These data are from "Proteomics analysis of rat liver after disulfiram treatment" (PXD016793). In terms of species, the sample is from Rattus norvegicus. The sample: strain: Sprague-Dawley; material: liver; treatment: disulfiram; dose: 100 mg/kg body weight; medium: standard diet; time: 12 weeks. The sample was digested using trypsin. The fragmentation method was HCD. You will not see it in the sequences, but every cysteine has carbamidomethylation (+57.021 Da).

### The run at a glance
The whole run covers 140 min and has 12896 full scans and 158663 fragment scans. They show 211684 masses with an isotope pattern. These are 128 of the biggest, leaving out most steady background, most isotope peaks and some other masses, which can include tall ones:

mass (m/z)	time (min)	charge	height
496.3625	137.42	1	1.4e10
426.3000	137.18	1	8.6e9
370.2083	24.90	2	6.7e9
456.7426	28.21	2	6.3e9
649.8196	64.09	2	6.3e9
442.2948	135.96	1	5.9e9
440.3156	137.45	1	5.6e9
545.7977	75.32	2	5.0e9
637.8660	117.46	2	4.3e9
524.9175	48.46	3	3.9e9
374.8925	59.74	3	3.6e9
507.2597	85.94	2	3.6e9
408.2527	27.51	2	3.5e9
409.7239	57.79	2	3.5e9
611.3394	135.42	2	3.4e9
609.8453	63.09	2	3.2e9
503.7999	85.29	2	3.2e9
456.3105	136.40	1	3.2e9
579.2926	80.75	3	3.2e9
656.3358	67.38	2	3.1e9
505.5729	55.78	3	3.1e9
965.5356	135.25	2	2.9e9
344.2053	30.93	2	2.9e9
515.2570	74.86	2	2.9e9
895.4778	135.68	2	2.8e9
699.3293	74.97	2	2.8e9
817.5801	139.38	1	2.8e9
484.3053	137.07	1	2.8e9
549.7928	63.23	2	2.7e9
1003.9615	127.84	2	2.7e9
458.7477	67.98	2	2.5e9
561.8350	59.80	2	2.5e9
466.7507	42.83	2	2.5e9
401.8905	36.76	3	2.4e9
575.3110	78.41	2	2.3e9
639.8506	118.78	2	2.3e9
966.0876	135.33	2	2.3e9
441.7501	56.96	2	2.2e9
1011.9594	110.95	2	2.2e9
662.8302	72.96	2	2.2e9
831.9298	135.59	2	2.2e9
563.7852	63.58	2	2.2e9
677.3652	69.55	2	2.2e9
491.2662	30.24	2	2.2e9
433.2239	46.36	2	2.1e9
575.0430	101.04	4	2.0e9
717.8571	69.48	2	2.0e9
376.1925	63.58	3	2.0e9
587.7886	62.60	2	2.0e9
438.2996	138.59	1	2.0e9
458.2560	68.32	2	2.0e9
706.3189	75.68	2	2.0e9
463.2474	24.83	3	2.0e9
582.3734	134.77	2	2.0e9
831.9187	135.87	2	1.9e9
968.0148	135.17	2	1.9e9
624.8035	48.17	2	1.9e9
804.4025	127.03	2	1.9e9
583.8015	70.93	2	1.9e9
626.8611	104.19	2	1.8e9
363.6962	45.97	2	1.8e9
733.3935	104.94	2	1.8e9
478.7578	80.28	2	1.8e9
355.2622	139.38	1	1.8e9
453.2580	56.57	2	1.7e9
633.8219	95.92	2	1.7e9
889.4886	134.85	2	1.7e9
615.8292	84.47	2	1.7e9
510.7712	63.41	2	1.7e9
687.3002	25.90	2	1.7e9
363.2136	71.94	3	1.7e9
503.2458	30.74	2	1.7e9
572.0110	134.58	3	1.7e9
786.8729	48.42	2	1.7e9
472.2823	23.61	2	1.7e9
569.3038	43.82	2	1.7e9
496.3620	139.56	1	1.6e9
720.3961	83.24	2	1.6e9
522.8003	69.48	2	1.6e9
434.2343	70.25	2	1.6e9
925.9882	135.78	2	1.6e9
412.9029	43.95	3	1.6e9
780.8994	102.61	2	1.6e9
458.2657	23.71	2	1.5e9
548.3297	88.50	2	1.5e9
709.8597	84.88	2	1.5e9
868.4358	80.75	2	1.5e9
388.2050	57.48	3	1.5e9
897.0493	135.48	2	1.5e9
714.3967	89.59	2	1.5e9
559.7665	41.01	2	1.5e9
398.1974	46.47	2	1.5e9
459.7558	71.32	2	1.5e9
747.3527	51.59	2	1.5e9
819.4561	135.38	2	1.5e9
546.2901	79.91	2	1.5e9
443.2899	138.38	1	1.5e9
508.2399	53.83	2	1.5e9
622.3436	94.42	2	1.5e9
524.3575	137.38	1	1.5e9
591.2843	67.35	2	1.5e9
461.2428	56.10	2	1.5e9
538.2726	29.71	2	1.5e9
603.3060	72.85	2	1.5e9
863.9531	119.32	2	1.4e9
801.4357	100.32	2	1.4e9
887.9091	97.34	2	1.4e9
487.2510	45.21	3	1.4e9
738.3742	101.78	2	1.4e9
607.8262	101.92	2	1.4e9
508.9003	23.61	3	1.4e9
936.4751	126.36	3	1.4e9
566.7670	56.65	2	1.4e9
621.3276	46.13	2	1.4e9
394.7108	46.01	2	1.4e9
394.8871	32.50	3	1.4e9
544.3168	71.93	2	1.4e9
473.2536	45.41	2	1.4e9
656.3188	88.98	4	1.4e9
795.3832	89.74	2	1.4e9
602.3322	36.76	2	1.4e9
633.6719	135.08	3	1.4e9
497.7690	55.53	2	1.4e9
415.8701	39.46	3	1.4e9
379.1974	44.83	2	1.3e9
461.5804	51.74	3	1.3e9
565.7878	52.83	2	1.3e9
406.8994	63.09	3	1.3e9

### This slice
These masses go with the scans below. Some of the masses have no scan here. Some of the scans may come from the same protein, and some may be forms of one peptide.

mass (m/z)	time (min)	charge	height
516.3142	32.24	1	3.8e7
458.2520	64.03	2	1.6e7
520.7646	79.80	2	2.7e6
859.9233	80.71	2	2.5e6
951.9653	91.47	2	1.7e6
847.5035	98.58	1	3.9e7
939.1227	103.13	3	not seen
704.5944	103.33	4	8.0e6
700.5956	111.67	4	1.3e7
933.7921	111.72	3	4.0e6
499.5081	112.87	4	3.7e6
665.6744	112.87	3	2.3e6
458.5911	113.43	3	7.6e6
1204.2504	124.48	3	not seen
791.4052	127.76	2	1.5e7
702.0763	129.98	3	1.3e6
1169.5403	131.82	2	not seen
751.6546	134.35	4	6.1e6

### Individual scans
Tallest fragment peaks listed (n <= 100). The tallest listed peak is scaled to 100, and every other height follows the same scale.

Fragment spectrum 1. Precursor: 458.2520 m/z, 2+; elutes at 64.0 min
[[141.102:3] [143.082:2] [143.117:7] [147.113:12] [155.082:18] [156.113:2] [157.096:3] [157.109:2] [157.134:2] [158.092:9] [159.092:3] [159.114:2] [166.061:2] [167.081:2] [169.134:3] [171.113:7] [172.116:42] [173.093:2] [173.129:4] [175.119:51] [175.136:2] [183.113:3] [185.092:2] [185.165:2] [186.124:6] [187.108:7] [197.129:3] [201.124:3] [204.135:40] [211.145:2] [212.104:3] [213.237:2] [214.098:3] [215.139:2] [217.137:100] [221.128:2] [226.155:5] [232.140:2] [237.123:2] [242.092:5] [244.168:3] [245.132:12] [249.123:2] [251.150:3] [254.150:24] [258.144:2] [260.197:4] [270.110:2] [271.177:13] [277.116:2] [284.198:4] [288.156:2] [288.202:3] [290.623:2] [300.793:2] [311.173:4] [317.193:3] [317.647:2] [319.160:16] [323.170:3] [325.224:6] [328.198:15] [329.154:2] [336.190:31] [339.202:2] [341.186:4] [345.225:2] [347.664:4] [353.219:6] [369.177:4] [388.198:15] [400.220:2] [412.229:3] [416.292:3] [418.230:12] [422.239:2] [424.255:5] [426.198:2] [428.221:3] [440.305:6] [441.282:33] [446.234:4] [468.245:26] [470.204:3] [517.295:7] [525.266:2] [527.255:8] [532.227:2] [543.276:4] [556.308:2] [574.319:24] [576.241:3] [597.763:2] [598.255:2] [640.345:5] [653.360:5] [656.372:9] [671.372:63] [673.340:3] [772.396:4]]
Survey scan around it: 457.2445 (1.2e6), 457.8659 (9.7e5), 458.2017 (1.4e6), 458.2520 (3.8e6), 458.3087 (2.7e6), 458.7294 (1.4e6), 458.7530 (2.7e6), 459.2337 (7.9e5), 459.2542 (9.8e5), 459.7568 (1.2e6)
Candidates:
- MIPGVVDGK	confident, 99%
Peak annotations: 147.11 (y1), 155.08 (int(PG)), 157.10 (int(GV)), 186.12 (y2-H2O), 187.11 (y2-NH3), 204.14 (y2), 211.15 (int(IP)), 217.14 (a2), 245.13 (b2), 254.15 (int(PGV)), 319.16 (y3), 336.19 (y7²⁺), 353.22 (int(PGVV)), 400.22 (y4-H2O), 418.23 (y4), 468.25 (int(PGVVD)), 517.30 (y5), 525.27 (int(PGVVDG)), 556.31 (y6-H2O), 574.32 (y6), 653.36 (y7-H2O), 671.37 (y7)

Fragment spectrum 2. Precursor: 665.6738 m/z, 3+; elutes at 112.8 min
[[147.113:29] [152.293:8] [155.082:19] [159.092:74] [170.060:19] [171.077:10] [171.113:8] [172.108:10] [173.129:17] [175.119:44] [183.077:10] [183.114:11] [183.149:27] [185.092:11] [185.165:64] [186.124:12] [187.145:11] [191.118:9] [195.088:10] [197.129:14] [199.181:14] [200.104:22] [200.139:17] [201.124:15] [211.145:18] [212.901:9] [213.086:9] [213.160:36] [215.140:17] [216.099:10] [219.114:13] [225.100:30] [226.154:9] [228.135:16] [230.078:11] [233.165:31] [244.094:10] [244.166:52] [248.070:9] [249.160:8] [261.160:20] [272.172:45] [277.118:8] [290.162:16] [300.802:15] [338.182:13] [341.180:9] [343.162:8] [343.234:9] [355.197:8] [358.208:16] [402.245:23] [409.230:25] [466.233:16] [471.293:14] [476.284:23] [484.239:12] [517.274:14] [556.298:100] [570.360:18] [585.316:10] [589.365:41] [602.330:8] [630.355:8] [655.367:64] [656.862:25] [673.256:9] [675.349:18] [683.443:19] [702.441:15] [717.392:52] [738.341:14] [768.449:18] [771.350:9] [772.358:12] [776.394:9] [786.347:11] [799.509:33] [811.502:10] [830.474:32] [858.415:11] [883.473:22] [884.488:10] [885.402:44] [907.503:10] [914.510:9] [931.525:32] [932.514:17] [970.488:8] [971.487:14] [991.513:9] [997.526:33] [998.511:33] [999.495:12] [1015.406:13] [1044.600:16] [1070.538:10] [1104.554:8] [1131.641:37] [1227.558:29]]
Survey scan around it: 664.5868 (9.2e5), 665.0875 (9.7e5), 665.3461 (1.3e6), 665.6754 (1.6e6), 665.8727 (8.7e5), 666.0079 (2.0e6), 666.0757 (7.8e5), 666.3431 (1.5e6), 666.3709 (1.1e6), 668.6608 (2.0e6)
Candidates:
- VLEGHSDFINDLVFHPR	confident, 99%
Peak annotations: 175.12 (y1), 185.17 (a2), 213.16 (b2), 272.17 (y2), 343.16 (int(IND)), 409.23 (y3), 556.30 (y4), 655.37 (y5), 738.34 (b7), 768.45 (y6), 883.47 (y7), 885.40 (b8), 997.53 (y8), 1227.56 (b11)

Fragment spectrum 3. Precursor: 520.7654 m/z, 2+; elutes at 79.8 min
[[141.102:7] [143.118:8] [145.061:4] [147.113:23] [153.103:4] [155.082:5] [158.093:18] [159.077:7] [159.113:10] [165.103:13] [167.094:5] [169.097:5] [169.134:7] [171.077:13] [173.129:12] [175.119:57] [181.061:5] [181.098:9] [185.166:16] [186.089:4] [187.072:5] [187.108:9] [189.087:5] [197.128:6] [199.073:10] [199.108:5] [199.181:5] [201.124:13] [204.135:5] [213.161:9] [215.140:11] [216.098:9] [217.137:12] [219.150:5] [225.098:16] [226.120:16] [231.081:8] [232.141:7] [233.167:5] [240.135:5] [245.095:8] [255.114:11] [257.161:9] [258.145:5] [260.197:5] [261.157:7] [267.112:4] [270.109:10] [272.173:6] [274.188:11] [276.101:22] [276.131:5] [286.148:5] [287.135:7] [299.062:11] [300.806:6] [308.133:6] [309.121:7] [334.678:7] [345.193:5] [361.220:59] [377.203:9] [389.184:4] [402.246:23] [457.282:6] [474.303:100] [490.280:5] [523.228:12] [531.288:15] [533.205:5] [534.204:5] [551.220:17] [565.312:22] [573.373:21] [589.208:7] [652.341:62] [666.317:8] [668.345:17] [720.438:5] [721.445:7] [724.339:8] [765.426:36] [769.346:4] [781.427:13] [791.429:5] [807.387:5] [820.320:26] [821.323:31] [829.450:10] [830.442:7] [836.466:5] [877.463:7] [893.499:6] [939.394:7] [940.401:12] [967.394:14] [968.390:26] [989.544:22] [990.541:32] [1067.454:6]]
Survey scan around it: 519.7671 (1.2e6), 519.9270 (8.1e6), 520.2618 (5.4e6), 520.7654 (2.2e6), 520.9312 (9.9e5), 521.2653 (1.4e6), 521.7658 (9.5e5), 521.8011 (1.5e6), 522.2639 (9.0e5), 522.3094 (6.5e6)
Candidates:
- SGMLSYGLGR	confident, 99%
Peak annotations: 145.06 (b2), 158.09 (y1-NH3), 175.12 (y1), 232.14 (y2), 276.10 (b3), 389.18 (b4), 402.25 (y4), 565.31 (y5), 652.34 (y6), 765.43 (y7)

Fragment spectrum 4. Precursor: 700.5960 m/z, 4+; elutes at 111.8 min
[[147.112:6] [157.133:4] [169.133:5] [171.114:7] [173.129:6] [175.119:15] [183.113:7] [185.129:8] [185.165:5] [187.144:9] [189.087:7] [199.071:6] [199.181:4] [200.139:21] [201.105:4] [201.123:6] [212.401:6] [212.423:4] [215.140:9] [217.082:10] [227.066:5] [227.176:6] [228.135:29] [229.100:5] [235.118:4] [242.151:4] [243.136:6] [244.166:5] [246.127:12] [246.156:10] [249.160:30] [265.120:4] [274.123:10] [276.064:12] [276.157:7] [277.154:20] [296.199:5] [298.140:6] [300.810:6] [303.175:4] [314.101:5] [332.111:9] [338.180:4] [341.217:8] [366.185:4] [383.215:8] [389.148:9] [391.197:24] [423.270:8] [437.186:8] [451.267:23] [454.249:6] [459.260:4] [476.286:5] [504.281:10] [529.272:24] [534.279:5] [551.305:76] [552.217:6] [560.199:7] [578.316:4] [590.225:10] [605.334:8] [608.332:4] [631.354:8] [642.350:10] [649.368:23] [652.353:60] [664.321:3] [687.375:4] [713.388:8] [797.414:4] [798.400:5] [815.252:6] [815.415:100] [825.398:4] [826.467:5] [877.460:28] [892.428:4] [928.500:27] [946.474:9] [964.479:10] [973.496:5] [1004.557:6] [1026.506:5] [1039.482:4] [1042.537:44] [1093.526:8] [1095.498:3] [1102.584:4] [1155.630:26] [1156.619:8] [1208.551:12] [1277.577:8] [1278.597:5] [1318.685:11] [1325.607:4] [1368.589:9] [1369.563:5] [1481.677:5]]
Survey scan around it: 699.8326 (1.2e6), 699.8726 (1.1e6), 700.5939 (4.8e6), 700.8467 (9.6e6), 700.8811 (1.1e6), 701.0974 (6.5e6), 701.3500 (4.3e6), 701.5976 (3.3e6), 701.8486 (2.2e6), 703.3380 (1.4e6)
Candidates:
- LTVHPTPMSEDCLYLNIYTPAHAR	confident, 99%
Peak annotations: 173.13 (int(TV-CO)), 175.12 (y1), 183.11 (int(TV-H2O)), 187.14 (a2), 189.09 (int(SE-CO)), 199.07 (int(SE-H2O)), 200.14 (int(LN-CO)), 201.11 (int(PM-CO)), 201.12 (int(TV)), 215.14 (b2), 217.08 (int(SE)), 228.14 (int(LN)), 229.10 (int(PM)), 235.12 (int(HP)), 246.13 (int(CL-CO)), 246.16 (y2), 249.16 (int(LY-CO)), 265.12 (int(YT)), 274.12 (int(CL)), 276.06 (int(DC)), 276.16 (y5²⁺), 277.15 (int(LY)), 296.20 (b3-H2O), 314.10 (int(SED-H2O)), 332.11 (int(SED)), 338.18 (int(TVH)), 341.22 (int(LNI)), 366.19 (y3-NH3), 383.22 (y3), 389.15 (int(DCL)), 391.20 (int(YLN)), 423.27 (a4), 437.19 (int(CLY)), 451.27 (b4), 454.25 (y4), 504.28 (int(LYLN)), 534.28 (y5-NH3), 551.31 (y5), 560.20 (int(PMSED)), 578.32 (y10²⁺), 631.35 (b6-H2O), 649.37 (b6), 652.35 (y6), 797.41 (y7-H2O), 798.40 (y7-NH3), 815.42 (y7), 877.46 (b8), 928.50 (y8), 946.47 (b9-H2O), 1042.54 (y9), 1093.53 (b10), 1155.63 (y10), 1208.55 (b11), 1318.69 (y11), 1368.59 (b12), 1481.68 (b13)

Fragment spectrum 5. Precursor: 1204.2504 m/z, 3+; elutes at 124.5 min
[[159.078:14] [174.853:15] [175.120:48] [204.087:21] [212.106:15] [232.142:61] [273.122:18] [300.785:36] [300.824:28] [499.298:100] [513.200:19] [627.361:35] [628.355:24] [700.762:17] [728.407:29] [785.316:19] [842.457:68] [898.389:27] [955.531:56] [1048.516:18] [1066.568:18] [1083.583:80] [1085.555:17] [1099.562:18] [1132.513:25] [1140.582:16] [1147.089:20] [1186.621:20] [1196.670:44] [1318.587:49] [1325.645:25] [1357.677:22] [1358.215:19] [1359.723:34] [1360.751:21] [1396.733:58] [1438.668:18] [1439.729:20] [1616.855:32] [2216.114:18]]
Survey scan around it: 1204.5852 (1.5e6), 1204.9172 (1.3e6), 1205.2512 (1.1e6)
Candidates:
- TGNPNGEDLPHWPVLDHDEQYLQLNTQPAVGR	confident, 99%
Peak annotations: 159.08 (b2), 175.12 (y1), 212.11 (int(NP)), 232.14 (y2), 273.12 (b3), 499.30 (y5), 513.20 (int(PNGED)), 627.36 (y6), 728.41 (y7), 785.32 (b8), 842.46 (y8), 898.39 (b9), 955.53 (y9), 1066.57 (y10-NH3), 1083.58 (y10), 1132.51 (b11), 1147.09 (y20²⁺), 1196.67 (y11), 1318.59 (b12), 1359.72 (y12), 1616.86 (y14)

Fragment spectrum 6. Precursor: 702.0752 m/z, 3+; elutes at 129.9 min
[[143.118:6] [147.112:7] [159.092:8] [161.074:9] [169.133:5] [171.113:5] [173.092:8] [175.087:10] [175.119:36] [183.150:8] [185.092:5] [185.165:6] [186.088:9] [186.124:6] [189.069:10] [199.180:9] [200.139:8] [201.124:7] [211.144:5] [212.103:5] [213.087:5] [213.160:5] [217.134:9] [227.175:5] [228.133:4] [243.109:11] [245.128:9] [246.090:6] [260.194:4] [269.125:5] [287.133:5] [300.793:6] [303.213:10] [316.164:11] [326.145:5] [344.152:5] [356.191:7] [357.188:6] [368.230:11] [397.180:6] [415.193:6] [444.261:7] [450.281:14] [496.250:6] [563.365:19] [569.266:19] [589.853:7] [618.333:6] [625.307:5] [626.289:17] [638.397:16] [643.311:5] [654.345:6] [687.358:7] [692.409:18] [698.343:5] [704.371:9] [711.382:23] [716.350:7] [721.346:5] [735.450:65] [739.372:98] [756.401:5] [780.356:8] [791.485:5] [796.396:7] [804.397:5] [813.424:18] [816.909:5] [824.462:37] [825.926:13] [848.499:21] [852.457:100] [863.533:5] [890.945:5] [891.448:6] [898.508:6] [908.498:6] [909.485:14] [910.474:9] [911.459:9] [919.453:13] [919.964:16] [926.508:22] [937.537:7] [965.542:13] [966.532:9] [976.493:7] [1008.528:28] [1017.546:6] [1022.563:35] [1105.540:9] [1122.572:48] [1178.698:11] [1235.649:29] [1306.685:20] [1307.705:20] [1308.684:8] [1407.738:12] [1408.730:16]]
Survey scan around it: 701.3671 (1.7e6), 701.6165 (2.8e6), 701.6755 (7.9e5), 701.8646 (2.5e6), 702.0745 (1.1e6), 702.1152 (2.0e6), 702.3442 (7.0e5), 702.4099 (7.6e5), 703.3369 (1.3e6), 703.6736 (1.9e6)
Candidates:
- SGIHTFLGIPFAKPPVGPLR	probable, 90%
Peak annotations: 175.12 (y1), 368.23 (y7²⁺), 496.25 (b5), 589.85 (y11²⁺), 625.31 (b6-H2O), 638.40 (y6), 643.31 (b6), 735.45 (y7), 756.40 (b7), 813.42 (b8), 863.53 (y8), 898.51 (a9), 908.50 (b9-H2O), 926.51 (b9), 965.54 (b19²⁺), 1178.70 (y11)

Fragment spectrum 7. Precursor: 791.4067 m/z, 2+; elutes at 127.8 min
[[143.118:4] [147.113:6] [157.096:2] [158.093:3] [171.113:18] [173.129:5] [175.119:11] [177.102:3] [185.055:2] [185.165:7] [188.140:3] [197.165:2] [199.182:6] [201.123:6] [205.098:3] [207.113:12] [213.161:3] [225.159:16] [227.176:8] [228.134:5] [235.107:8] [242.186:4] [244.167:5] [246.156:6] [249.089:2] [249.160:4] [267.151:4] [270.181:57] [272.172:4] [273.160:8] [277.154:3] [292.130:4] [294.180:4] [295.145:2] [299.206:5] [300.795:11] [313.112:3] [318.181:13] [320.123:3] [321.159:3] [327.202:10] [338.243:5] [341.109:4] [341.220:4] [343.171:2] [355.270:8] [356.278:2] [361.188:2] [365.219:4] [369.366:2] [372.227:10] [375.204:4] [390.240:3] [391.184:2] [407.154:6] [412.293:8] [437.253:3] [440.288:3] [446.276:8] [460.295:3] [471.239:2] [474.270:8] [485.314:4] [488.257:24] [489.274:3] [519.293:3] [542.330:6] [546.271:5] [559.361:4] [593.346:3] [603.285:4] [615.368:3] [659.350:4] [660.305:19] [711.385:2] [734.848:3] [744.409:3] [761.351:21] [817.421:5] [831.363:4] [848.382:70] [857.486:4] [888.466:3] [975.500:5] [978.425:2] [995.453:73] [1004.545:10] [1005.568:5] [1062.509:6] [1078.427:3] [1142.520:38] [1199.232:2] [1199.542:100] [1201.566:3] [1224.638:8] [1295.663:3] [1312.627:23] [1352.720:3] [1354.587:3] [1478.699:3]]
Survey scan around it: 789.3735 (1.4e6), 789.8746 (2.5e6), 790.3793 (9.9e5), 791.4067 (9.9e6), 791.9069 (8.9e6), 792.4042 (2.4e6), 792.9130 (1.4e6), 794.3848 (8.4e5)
Candidates:
- LGVLGFFSTGDQNAR	confident, 99%
Peak annotations: 143.12 (a2), 157.10 (int(GV)), 158.09 (y1-NH3), 171.11 (b2), 175.12 (y1), 177.10 (int(GF-CO)), 185.17 (int(VL-CO)), 205.10 (int(GF)), 207.11 (int(FS-CO)), 213.16 (int(VL)), 235.11 (int(FS)), 242.19 (a3), 246.16 (y2), 267.15 (int(FF-CO)), 270.18 (b3), 295.15 (int(FF)), 318.18 (int(LGF)), 327.20 (int(GVLG)), 343.17 (y3-NH3), 412.29 (a5), 440.29 (b5), 488.26 (y4), 603.29 (y5), 660.31 (y6), 761.35 (y7), 831.36 (y8-NH3), 848.38 (y8), 978.43 (y9-NH3), 995.45 (y9), 1142.52 (y10), 1199.54 (y11), 1312.63 (y12)

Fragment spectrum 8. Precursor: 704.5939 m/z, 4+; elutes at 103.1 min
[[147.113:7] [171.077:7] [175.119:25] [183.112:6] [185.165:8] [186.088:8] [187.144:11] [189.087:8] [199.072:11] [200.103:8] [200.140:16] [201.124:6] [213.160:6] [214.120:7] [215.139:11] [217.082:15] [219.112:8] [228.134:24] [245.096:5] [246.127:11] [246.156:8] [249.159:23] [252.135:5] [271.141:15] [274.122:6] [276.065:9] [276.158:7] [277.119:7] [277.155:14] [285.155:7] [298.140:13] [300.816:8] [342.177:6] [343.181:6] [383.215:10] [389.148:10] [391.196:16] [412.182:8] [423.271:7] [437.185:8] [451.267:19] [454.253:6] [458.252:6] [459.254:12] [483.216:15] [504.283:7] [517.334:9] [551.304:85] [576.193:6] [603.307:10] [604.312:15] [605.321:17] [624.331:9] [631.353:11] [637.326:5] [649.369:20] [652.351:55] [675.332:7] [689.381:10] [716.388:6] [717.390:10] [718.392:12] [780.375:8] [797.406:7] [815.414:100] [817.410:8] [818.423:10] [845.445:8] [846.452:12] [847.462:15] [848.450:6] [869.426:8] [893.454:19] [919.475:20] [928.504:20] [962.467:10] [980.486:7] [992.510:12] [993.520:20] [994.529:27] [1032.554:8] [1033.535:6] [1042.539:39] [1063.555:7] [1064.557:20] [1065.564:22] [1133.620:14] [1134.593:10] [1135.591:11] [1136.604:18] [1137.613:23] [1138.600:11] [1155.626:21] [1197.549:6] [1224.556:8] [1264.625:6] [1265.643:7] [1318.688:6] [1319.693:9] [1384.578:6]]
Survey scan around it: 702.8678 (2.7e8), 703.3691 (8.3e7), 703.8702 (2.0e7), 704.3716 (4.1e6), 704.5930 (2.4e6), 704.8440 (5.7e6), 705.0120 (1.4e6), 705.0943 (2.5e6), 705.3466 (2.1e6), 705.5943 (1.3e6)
Against scan 4, the neutral mass is about 15.99 Da heavier. Recurring here: scan 4's y5, y5²⁺, y6, y7, y8, y9, y10 and y11. Shifted by that mass: that scan's b8 to 893.45, b11 to 1224.56, b12 to 1384.58.
Candidates:
- LTVHPTPM(+15.99)SEDCLYLNIYTPAHAR	confident, 99%
Peak annotations: 175.12 (y1), 183.11 (int(TV-H2O)), 187.14 (a2), 189.09 (int(SE-CO)), 199.07 (int(SE-H2O)), 200.14 (int(LN-CO)), 201.12 (int(TV)), 215.14 (b2), 217.08 (int(SE)), 228.13 (int(LN)), 245.10 (int(PM(+15.99))), 246.13 (int(CL-CO)), 246.16 (y2), 249.16 (int(LY-CO)), 274.12 (int(CL)), 276.07 (int(DC)), 276.16 (y5²⁺), 277.16 (int(LY)), 383.22 (y3), 389.15 (int(DCL)), 391.20 (int(YLN)), 423.27 (a4), 437.19 (int(CLY)), 451.27 (b4), 454.25 (y4), 504.28 (int(LYLN)), 551.30 (y5), 576.19 (int(PM(+15.99)SED)), 631.35 (b6-H2O), 649.37 (b6), 652.35 (y6), 716.39 (y12²⁺), 797.41 (y7-H2O), 815.41 (y7), 893.45 (b8), 928.50 (y8), 962.47 (b9-H2O), 980.49 (b9), 1042.54 (y9), 1137.61 (y10-H2O), 1138.60 (y10-NH3), 1155.63 (y10), 1224.56 (b11), 1318.69 (y11), 1319.69 (y11+i), 1384.58 (b12)

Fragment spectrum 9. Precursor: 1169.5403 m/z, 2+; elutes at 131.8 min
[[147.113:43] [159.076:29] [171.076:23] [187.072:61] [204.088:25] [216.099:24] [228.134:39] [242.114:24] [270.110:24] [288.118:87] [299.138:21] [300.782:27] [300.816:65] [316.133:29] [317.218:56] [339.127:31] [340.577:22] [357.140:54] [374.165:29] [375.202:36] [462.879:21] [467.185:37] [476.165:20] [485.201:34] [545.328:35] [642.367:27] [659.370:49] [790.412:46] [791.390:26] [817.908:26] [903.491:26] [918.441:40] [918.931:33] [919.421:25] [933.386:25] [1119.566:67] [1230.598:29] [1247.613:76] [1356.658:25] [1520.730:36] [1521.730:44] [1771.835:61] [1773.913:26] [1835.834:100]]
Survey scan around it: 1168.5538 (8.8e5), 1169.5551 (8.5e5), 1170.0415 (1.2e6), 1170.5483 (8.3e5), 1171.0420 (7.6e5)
Candidates:
- DATSQPAM(+15.99)CLQTDIMNLDGIK	confident, 99%
Peak annotations: 147.11 (y1), 159.08 (a2), 187.07 (b2), 216.10 (int(SQ)), 228.13 (int(NL)), 270.11 (b3-H2O), 288.12 (b3), 316.13 (int(PAM(+15.99))), 317.22 (y3), 357.14 (b4-H2O), 476.17 (int(PAM(+15.99)C)), 485.20 (b5-H2O), 545.33 (y5), 659.37 (y6), 790.41 (y7), 903.49 (y8), 918.44 (y16²⁺), 1119.57 (y10), 1230.60 (y11-NH3), 1247.61 (y11), 1520.73 (y13), 1521.73 (y13+i)

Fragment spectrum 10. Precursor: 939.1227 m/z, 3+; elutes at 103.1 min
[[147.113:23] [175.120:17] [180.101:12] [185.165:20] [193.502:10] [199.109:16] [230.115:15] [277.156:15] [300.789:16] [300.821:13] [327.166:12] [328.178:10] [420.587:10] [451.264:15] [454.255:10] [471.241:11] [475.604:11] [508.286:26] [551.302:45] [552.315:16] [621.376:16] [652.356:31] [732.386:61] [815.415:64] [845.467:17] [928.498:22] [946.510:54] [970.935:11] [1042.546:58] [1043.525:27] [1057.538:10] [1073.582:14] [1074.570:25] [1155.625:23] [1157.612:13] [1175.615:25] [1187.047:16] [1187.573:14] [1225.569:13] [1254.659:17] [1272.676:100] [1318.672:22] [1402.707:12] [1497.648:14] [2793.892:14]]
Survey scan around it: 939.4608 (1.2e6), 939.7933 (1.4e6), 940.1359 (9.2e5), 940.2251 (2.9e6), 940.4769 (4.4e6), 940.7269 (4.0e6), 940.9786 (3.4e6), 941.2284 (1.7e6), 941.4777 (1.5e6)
Same neutral mass as scan 8, at another charge and at about the same time. Shared peaks include scan 8's y4, y5, y6, y7, y8, y9, y10 and y11.
Candidates:
- LTVHPTPM(+15.99)SEDCLYLNIYTPAHAR	probable, 90%
Peak annotations: 175.12 (y1), 451.26 (b4), 454.26 (y4), 551.30 (y5), 652.36 (y6), 815.42 (y7), 928.50 (y8), 1042.55 (y9), 1155.63 (y10), 1318.67 (y11), 1497.65 (b13)

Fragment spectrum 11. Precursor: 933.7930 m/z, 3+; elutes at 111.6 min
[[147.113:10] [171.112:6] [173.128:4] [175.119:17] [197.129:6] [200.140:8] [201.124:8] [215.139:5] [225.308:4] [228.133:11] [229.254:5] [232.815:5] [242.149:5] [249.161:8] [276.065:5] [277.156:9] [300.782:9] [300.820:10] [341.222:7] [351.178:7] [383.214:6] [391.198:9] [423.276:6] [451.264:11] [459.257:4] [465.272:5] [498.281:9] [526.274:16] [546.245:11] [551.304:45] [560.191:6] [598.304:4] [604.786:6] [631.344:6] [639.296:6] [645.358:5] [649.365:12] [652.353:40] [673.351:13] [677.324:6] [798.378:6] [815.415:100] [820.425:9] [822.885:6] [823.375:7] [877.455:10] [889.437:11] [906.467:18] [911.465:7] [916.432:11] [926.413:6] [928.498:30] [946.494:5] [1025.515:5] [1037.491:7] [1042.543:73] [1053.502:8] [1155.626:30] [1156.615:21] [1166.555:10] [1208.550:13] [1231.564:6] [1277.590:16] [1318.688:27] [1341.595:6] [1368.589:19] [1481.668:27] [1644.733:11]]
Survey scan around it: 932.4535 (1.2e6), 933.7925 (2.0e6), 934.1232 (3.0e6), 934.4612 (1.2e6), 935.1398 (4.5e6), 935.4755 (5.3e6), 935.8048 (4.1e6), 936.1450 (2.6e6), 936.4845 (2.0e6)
Same neutral mass as scan 4, in a different charge state and at about the same time. Recurring here: scan 4's y3, y5, y6, y7, y8, y9, y10 and y11.
Candidates:
- LTVHPTPMSEDCLYLNIYTPAHAR	confident, 99%
Peak annotations: 173.13 (int(TV-CO)), 175.12 (y1), 197.13 (b2-H2O), 200.14 (int(LN-CO)), 201.12 (int(TV)), 215.14 (b2), 228.13 (int(LN)), 249.16 (int(LY-CO)), 276.07 (int(DC)), 277.16 (int(LY)), 383.21 (y3), 391.20 (int(YLN)), 451.26 (b4), 551.30 (y5), 604.79 (b11²⁺), 649.37 (b6), 652.35 (y6), 798.38 (y7-NH3), 815.42 (y7), 877.46 (b8), 911.47 (y8-NH3), 928.50 (y8), 1025.52 (y9-NH3), 1042.54 (y9), 1155.63 (y10), 1208.55 (b11), 1277.59 (b22²⁺), 1318.69 (y11), 1368.59 (b12), 1481.67 (b13), 1644.73 (b14)

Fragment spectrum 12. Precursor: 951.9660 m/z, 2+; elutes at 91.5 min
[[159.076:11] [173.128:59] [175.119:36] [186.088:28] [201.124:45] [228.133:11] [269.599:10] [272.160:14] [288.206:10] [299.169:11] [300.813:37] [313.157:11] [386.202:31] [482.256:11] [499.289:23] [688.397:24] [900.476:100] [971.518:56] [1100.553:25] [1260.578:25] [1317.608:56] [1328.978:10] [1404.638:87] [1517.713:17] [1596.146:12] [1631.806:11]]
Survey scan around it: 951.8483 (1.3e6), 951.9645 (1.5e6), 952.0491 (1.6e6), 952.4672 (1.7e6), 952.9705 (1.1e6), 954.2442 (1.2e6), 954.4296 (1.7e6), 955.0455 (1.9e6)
Candidates:
- TVANLSGCEAPDSEALIR	confident, 99%
Peak annotations: 173.13 (a2), 175.12 (y1), 186.09 (int(AN)), 201.12 (b2), 228.13 (int(NL)), 272.16 (b3), 288.21 (y2), 299.17 (int(ANL)), 386.20 (b4), 482.26 (b5-NH3), 499.29 (b5), 688.40 (y6), 900.48 (y8), 971.52 (y9), 1100.55 (y10), 1260.58 (y11), 1317.61 (y12), 1404.64 (y13), 1517.71 (y14)

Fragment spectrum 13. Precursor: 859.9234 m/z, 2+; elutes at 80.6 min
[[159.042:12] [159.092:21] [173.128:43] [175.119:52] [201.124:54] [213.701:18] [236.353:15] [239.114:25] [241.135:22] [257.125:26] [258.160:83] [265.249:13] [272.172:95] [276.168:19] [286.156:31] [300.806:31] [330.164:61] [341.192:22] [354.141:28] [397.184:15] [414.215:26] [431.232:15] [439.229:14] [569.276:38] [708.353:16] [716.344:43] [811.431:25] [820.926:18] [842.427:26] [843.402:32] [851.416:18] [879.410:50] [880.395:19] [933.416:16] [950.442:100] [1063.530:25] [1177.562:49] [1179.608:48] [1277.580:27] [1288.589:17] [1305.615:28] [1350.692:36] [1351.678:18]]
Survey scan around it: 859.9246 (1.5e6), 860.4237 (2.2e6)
Candidates:
- WVQQNIAYFGGNHGK	confident, 99%
Peak annotations: 159.09 (imm. W), 257.13 (int(QQ)), 258.16 (a2), 286.16 (b2), 341.19 (y3), 397.18 (b3-NH3), 414.22 (b3), 569.28 (y6), 716.34 (y7), 851.42 (precursor-NH3²⁺), 879.41 (y8), 933.42 (y9-NH3), 950.44 (y9), 1063.53 (y10), 1177.56 (y11), 1288.59 (y12-NH3), 1305.62 (y12)

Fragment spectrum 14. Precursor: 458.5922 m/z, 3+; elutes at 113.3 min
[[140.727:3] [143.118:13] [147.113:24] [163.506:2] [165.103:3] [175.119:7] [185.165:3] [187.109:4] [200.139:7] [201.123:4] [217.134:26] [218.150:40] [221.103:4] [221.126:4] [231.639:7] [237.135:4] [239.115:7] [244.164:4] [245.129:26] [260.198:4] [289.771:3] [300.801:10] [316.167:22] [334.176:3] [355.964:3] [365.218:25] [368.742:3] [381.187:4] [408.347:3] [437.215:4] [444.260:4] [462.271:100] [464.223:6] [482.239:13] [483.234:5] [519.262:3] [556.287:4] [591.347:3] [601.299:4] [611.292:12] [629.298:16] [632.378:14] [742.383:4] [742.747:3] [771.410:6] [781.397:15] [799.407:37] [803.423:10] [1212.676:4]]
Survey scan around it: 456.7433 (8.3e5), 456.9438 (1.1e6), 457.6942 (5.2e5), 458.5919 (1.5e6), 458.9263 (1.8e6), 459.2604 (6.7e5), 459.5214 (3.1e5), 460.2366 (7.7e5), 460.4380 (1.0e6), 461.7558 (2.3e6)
Candidates:
- SGVHTFLGIPFAK	confident, 99%
Peak annotations: 147.11 (y1), 200.14 (y2-H2O), 201.12 (y2-NH3), 217.13 (int(PF-CO)), 218.15 (y2), 221.10 (int(HT-H2O)), 231.64 (y4²⁺), 237.14 (int(VH)), 239.12 (int(HT)), 245.13 (int(PF)), 316.17 (int(PFA)), 365.22 (y3), 381.19 (b4), 444.26 (y4-H2O), 462.27 (y4), 464.22 (b5-H2O), 482.24 (b5), 611.29 (b6-H2O), 629.30 (b6), 632.38 (y6), 742.38 (b7), 771.41 (a8), 781.40 (b8-H2O), 799.41 (b8), 1212.68 (y11-NH3)

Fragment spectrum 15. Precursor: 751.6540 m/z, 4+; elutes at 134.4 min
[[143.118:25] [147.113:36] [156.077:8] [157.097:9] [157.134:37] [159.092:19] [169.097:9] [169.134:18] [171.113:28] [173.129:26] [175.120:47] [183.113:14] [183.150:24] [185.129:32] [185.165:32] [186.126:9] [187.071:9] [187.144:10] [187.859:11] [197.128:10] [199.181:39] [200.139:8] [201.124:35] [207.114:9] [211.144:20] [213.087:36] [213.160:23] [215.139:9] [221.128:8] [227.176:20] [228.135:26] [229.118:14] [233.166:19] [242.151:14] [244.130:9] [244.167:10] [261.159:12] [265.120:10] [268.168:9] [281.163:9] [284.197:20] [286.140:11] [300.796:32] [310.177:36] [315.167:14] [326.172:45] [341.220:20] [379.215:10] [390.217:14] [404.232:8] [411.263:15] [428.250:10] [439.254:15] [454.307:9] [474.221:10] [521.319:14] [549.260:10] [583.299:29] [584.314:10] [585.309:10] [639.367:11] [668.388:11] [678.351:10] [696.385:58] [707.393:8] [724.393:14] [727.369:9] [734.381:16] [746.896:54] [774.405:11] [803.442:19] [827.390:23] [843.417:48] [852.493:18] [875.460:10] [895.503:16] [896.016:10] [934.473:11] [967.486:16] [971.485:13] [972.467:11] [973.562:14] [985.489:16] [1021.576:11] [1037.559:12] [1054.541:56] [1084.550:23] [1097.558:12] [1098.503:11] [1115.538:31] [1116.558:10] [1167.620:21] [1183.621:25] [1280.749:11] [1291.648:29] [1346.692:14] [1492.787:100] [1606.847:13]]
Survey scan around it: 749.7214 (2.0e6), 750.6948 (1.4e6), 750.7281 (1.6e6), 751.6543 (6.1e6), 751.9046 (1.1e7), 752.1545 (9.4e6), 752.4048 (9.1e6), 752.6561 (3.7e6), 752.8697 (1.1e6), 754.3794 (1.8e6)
Candidates:
- GLFHGAIM(+15.99)QSGVALLPDLISDKSEVVYK	confident, 99%
Peak annotations: 143.12 (a2), 147.11 (y1), 171.11 (b2), 228.14 (int(GVA)), 242.15 (int(GAI)), 244.13 (int(SGV)), 284.20 (int(VAL)), 310.18 (y2), 315.17 (int(SGVA)), 326.17 (int(LPD)), 341.22 (int(GVAL)), 439.25 (int(LLPD)), 549.26 (b11-H2O²⁺), 583.30 (b6), 584.31 (y10²⁺), 668.39 (a7), 696.39 (b7), 724.39 (y6), 746.90 (y13²⁺), 803.44 (y14²⁺), 843.42 (b8), 852.49 (y7), 895.50 (y16²⁺), 971.49 (b9), 973.56 (y18²⁺), 1054.54 (y9), 1098.50 (b11-NH3), 1115.54 (b11), 1167.62 (y10), 1492.79 (y13)

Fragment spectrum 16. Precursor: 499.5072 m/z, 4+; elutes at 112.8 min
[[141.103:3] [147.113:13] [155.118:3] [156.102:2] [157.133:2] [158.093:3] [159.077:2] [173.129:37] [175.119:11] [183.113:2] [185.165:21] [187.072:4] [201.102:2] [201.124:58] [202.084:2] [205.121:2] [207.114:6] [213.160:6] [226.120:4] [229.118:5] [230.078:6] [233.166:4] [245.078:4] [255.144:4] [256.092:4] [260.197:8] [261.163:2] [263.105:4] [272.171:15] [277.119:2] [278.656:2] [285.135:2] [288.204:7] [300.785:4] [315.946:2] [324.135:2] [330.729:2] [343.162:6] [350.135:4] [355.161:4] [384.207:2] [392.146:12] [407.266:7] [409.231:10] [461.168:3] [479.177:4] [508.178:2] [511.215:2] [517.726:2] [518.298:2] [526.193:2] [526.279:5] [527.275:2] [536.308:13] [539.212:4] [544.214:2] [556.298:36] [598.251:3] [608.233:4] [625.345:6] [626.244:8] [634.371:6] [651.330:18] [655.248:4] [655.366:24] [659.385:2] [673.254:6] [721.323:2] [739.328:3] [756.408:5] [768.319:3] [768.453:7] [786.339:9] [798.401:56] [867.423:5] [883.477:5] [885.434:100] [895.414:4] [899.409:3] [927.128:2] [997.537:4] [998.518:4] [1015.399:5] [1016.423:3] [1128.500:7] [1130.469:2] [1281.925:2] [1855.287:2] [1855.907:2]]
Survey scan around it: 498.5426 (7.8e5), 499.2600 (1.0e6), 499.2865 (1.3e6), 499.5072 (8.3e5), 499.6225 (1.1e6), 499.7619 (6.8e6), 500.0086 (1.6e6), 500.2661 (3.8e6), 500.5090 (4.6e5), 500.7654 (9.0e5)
The same neutral mass as scan 2, in a different charge state and at about the same time. The peaks in common include that scan's y1, y2, y3, y4, y5, y6, y7 and y8.
Candidates:
- VLEGHSDFINDLVFHPR	confident, 99%
Peak annotations: 158.09 (y1-NH3), 175.12 (y1), 185.17 (a2), 205.12 (y3²⁺), 213.16 (b2), 255.14 (y2-NH3), 272.17 (y2), 278.66 (y4²⁺), 343.16 (int(IND)), 350.14 (int(SDF)), 409.23 (y3), 556.30 (y4), 655.37 (y5), 768.45 (y6), 883.48 (y7), 997.54 (y8)

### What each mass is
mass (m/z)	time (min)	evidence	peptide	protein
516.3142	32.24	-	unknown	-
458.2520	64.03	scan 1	MIPGVVDGK	Ces2a
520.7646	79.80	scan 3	SGMLSYGLGR	Cideb
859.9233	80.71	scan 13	WVQQNIAYFGGNHGK	Ces2a
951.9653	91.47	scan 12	TVANLSGCEAPDSEALIR	Ces2a
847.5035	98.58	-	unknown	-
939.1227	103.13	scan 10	LTVHPTPM(+15.99)SEDCLYLNIYTPAHAR	Ces2a
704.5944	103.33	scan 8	LTVHPTPM(+15.99)SEDCLYLNIYTPAHAR	Ces2a
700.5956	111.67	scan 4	LTVHPTPMSEDCLYLNIYTPAHAR	Ces2a
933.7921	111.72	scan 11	LTVHPTPMSEDCLYLNIYTPAHAR	Ces2a
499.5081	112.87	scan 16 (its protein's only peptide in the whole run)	VLEGHSDFINDLVFHPR	Nup37 (rests on one peptide)
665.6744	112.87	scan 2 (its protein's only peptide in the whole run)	VLEGHSDFINDLVFHPR	Nup37 (rests on one peptide)
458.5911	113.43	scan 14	SGVHTFLGIPFAK	a variant or close relative of Ces2a
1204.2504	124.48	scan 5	TGNPNGEDLPHWPVLDHDEQYLQLNTQPAVGR	Ces2a
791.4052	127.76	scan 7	LGVLGFFSTGDQNAR	Ces2a
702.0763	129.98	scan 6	SGIHTFLGIPFAKPPVGPLR	Ces2a
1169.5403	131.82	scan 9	DATSQPAM(+15.99)CLQTDIMNLDGIK	Ces2a
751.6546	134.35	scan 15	GLFHGAIM(+15.99)QSGVALLPDLISDKSEVVYK	Ces2a

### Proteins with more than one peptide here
- Scans 1, 4, 5, 6, 7, 8, 9, 10, 11, 12, 13, 14 and 15: 10 peptides of Pyrethroid hydrolase Ces2a (Ces2a, Q8K3R0) or of its close relatives.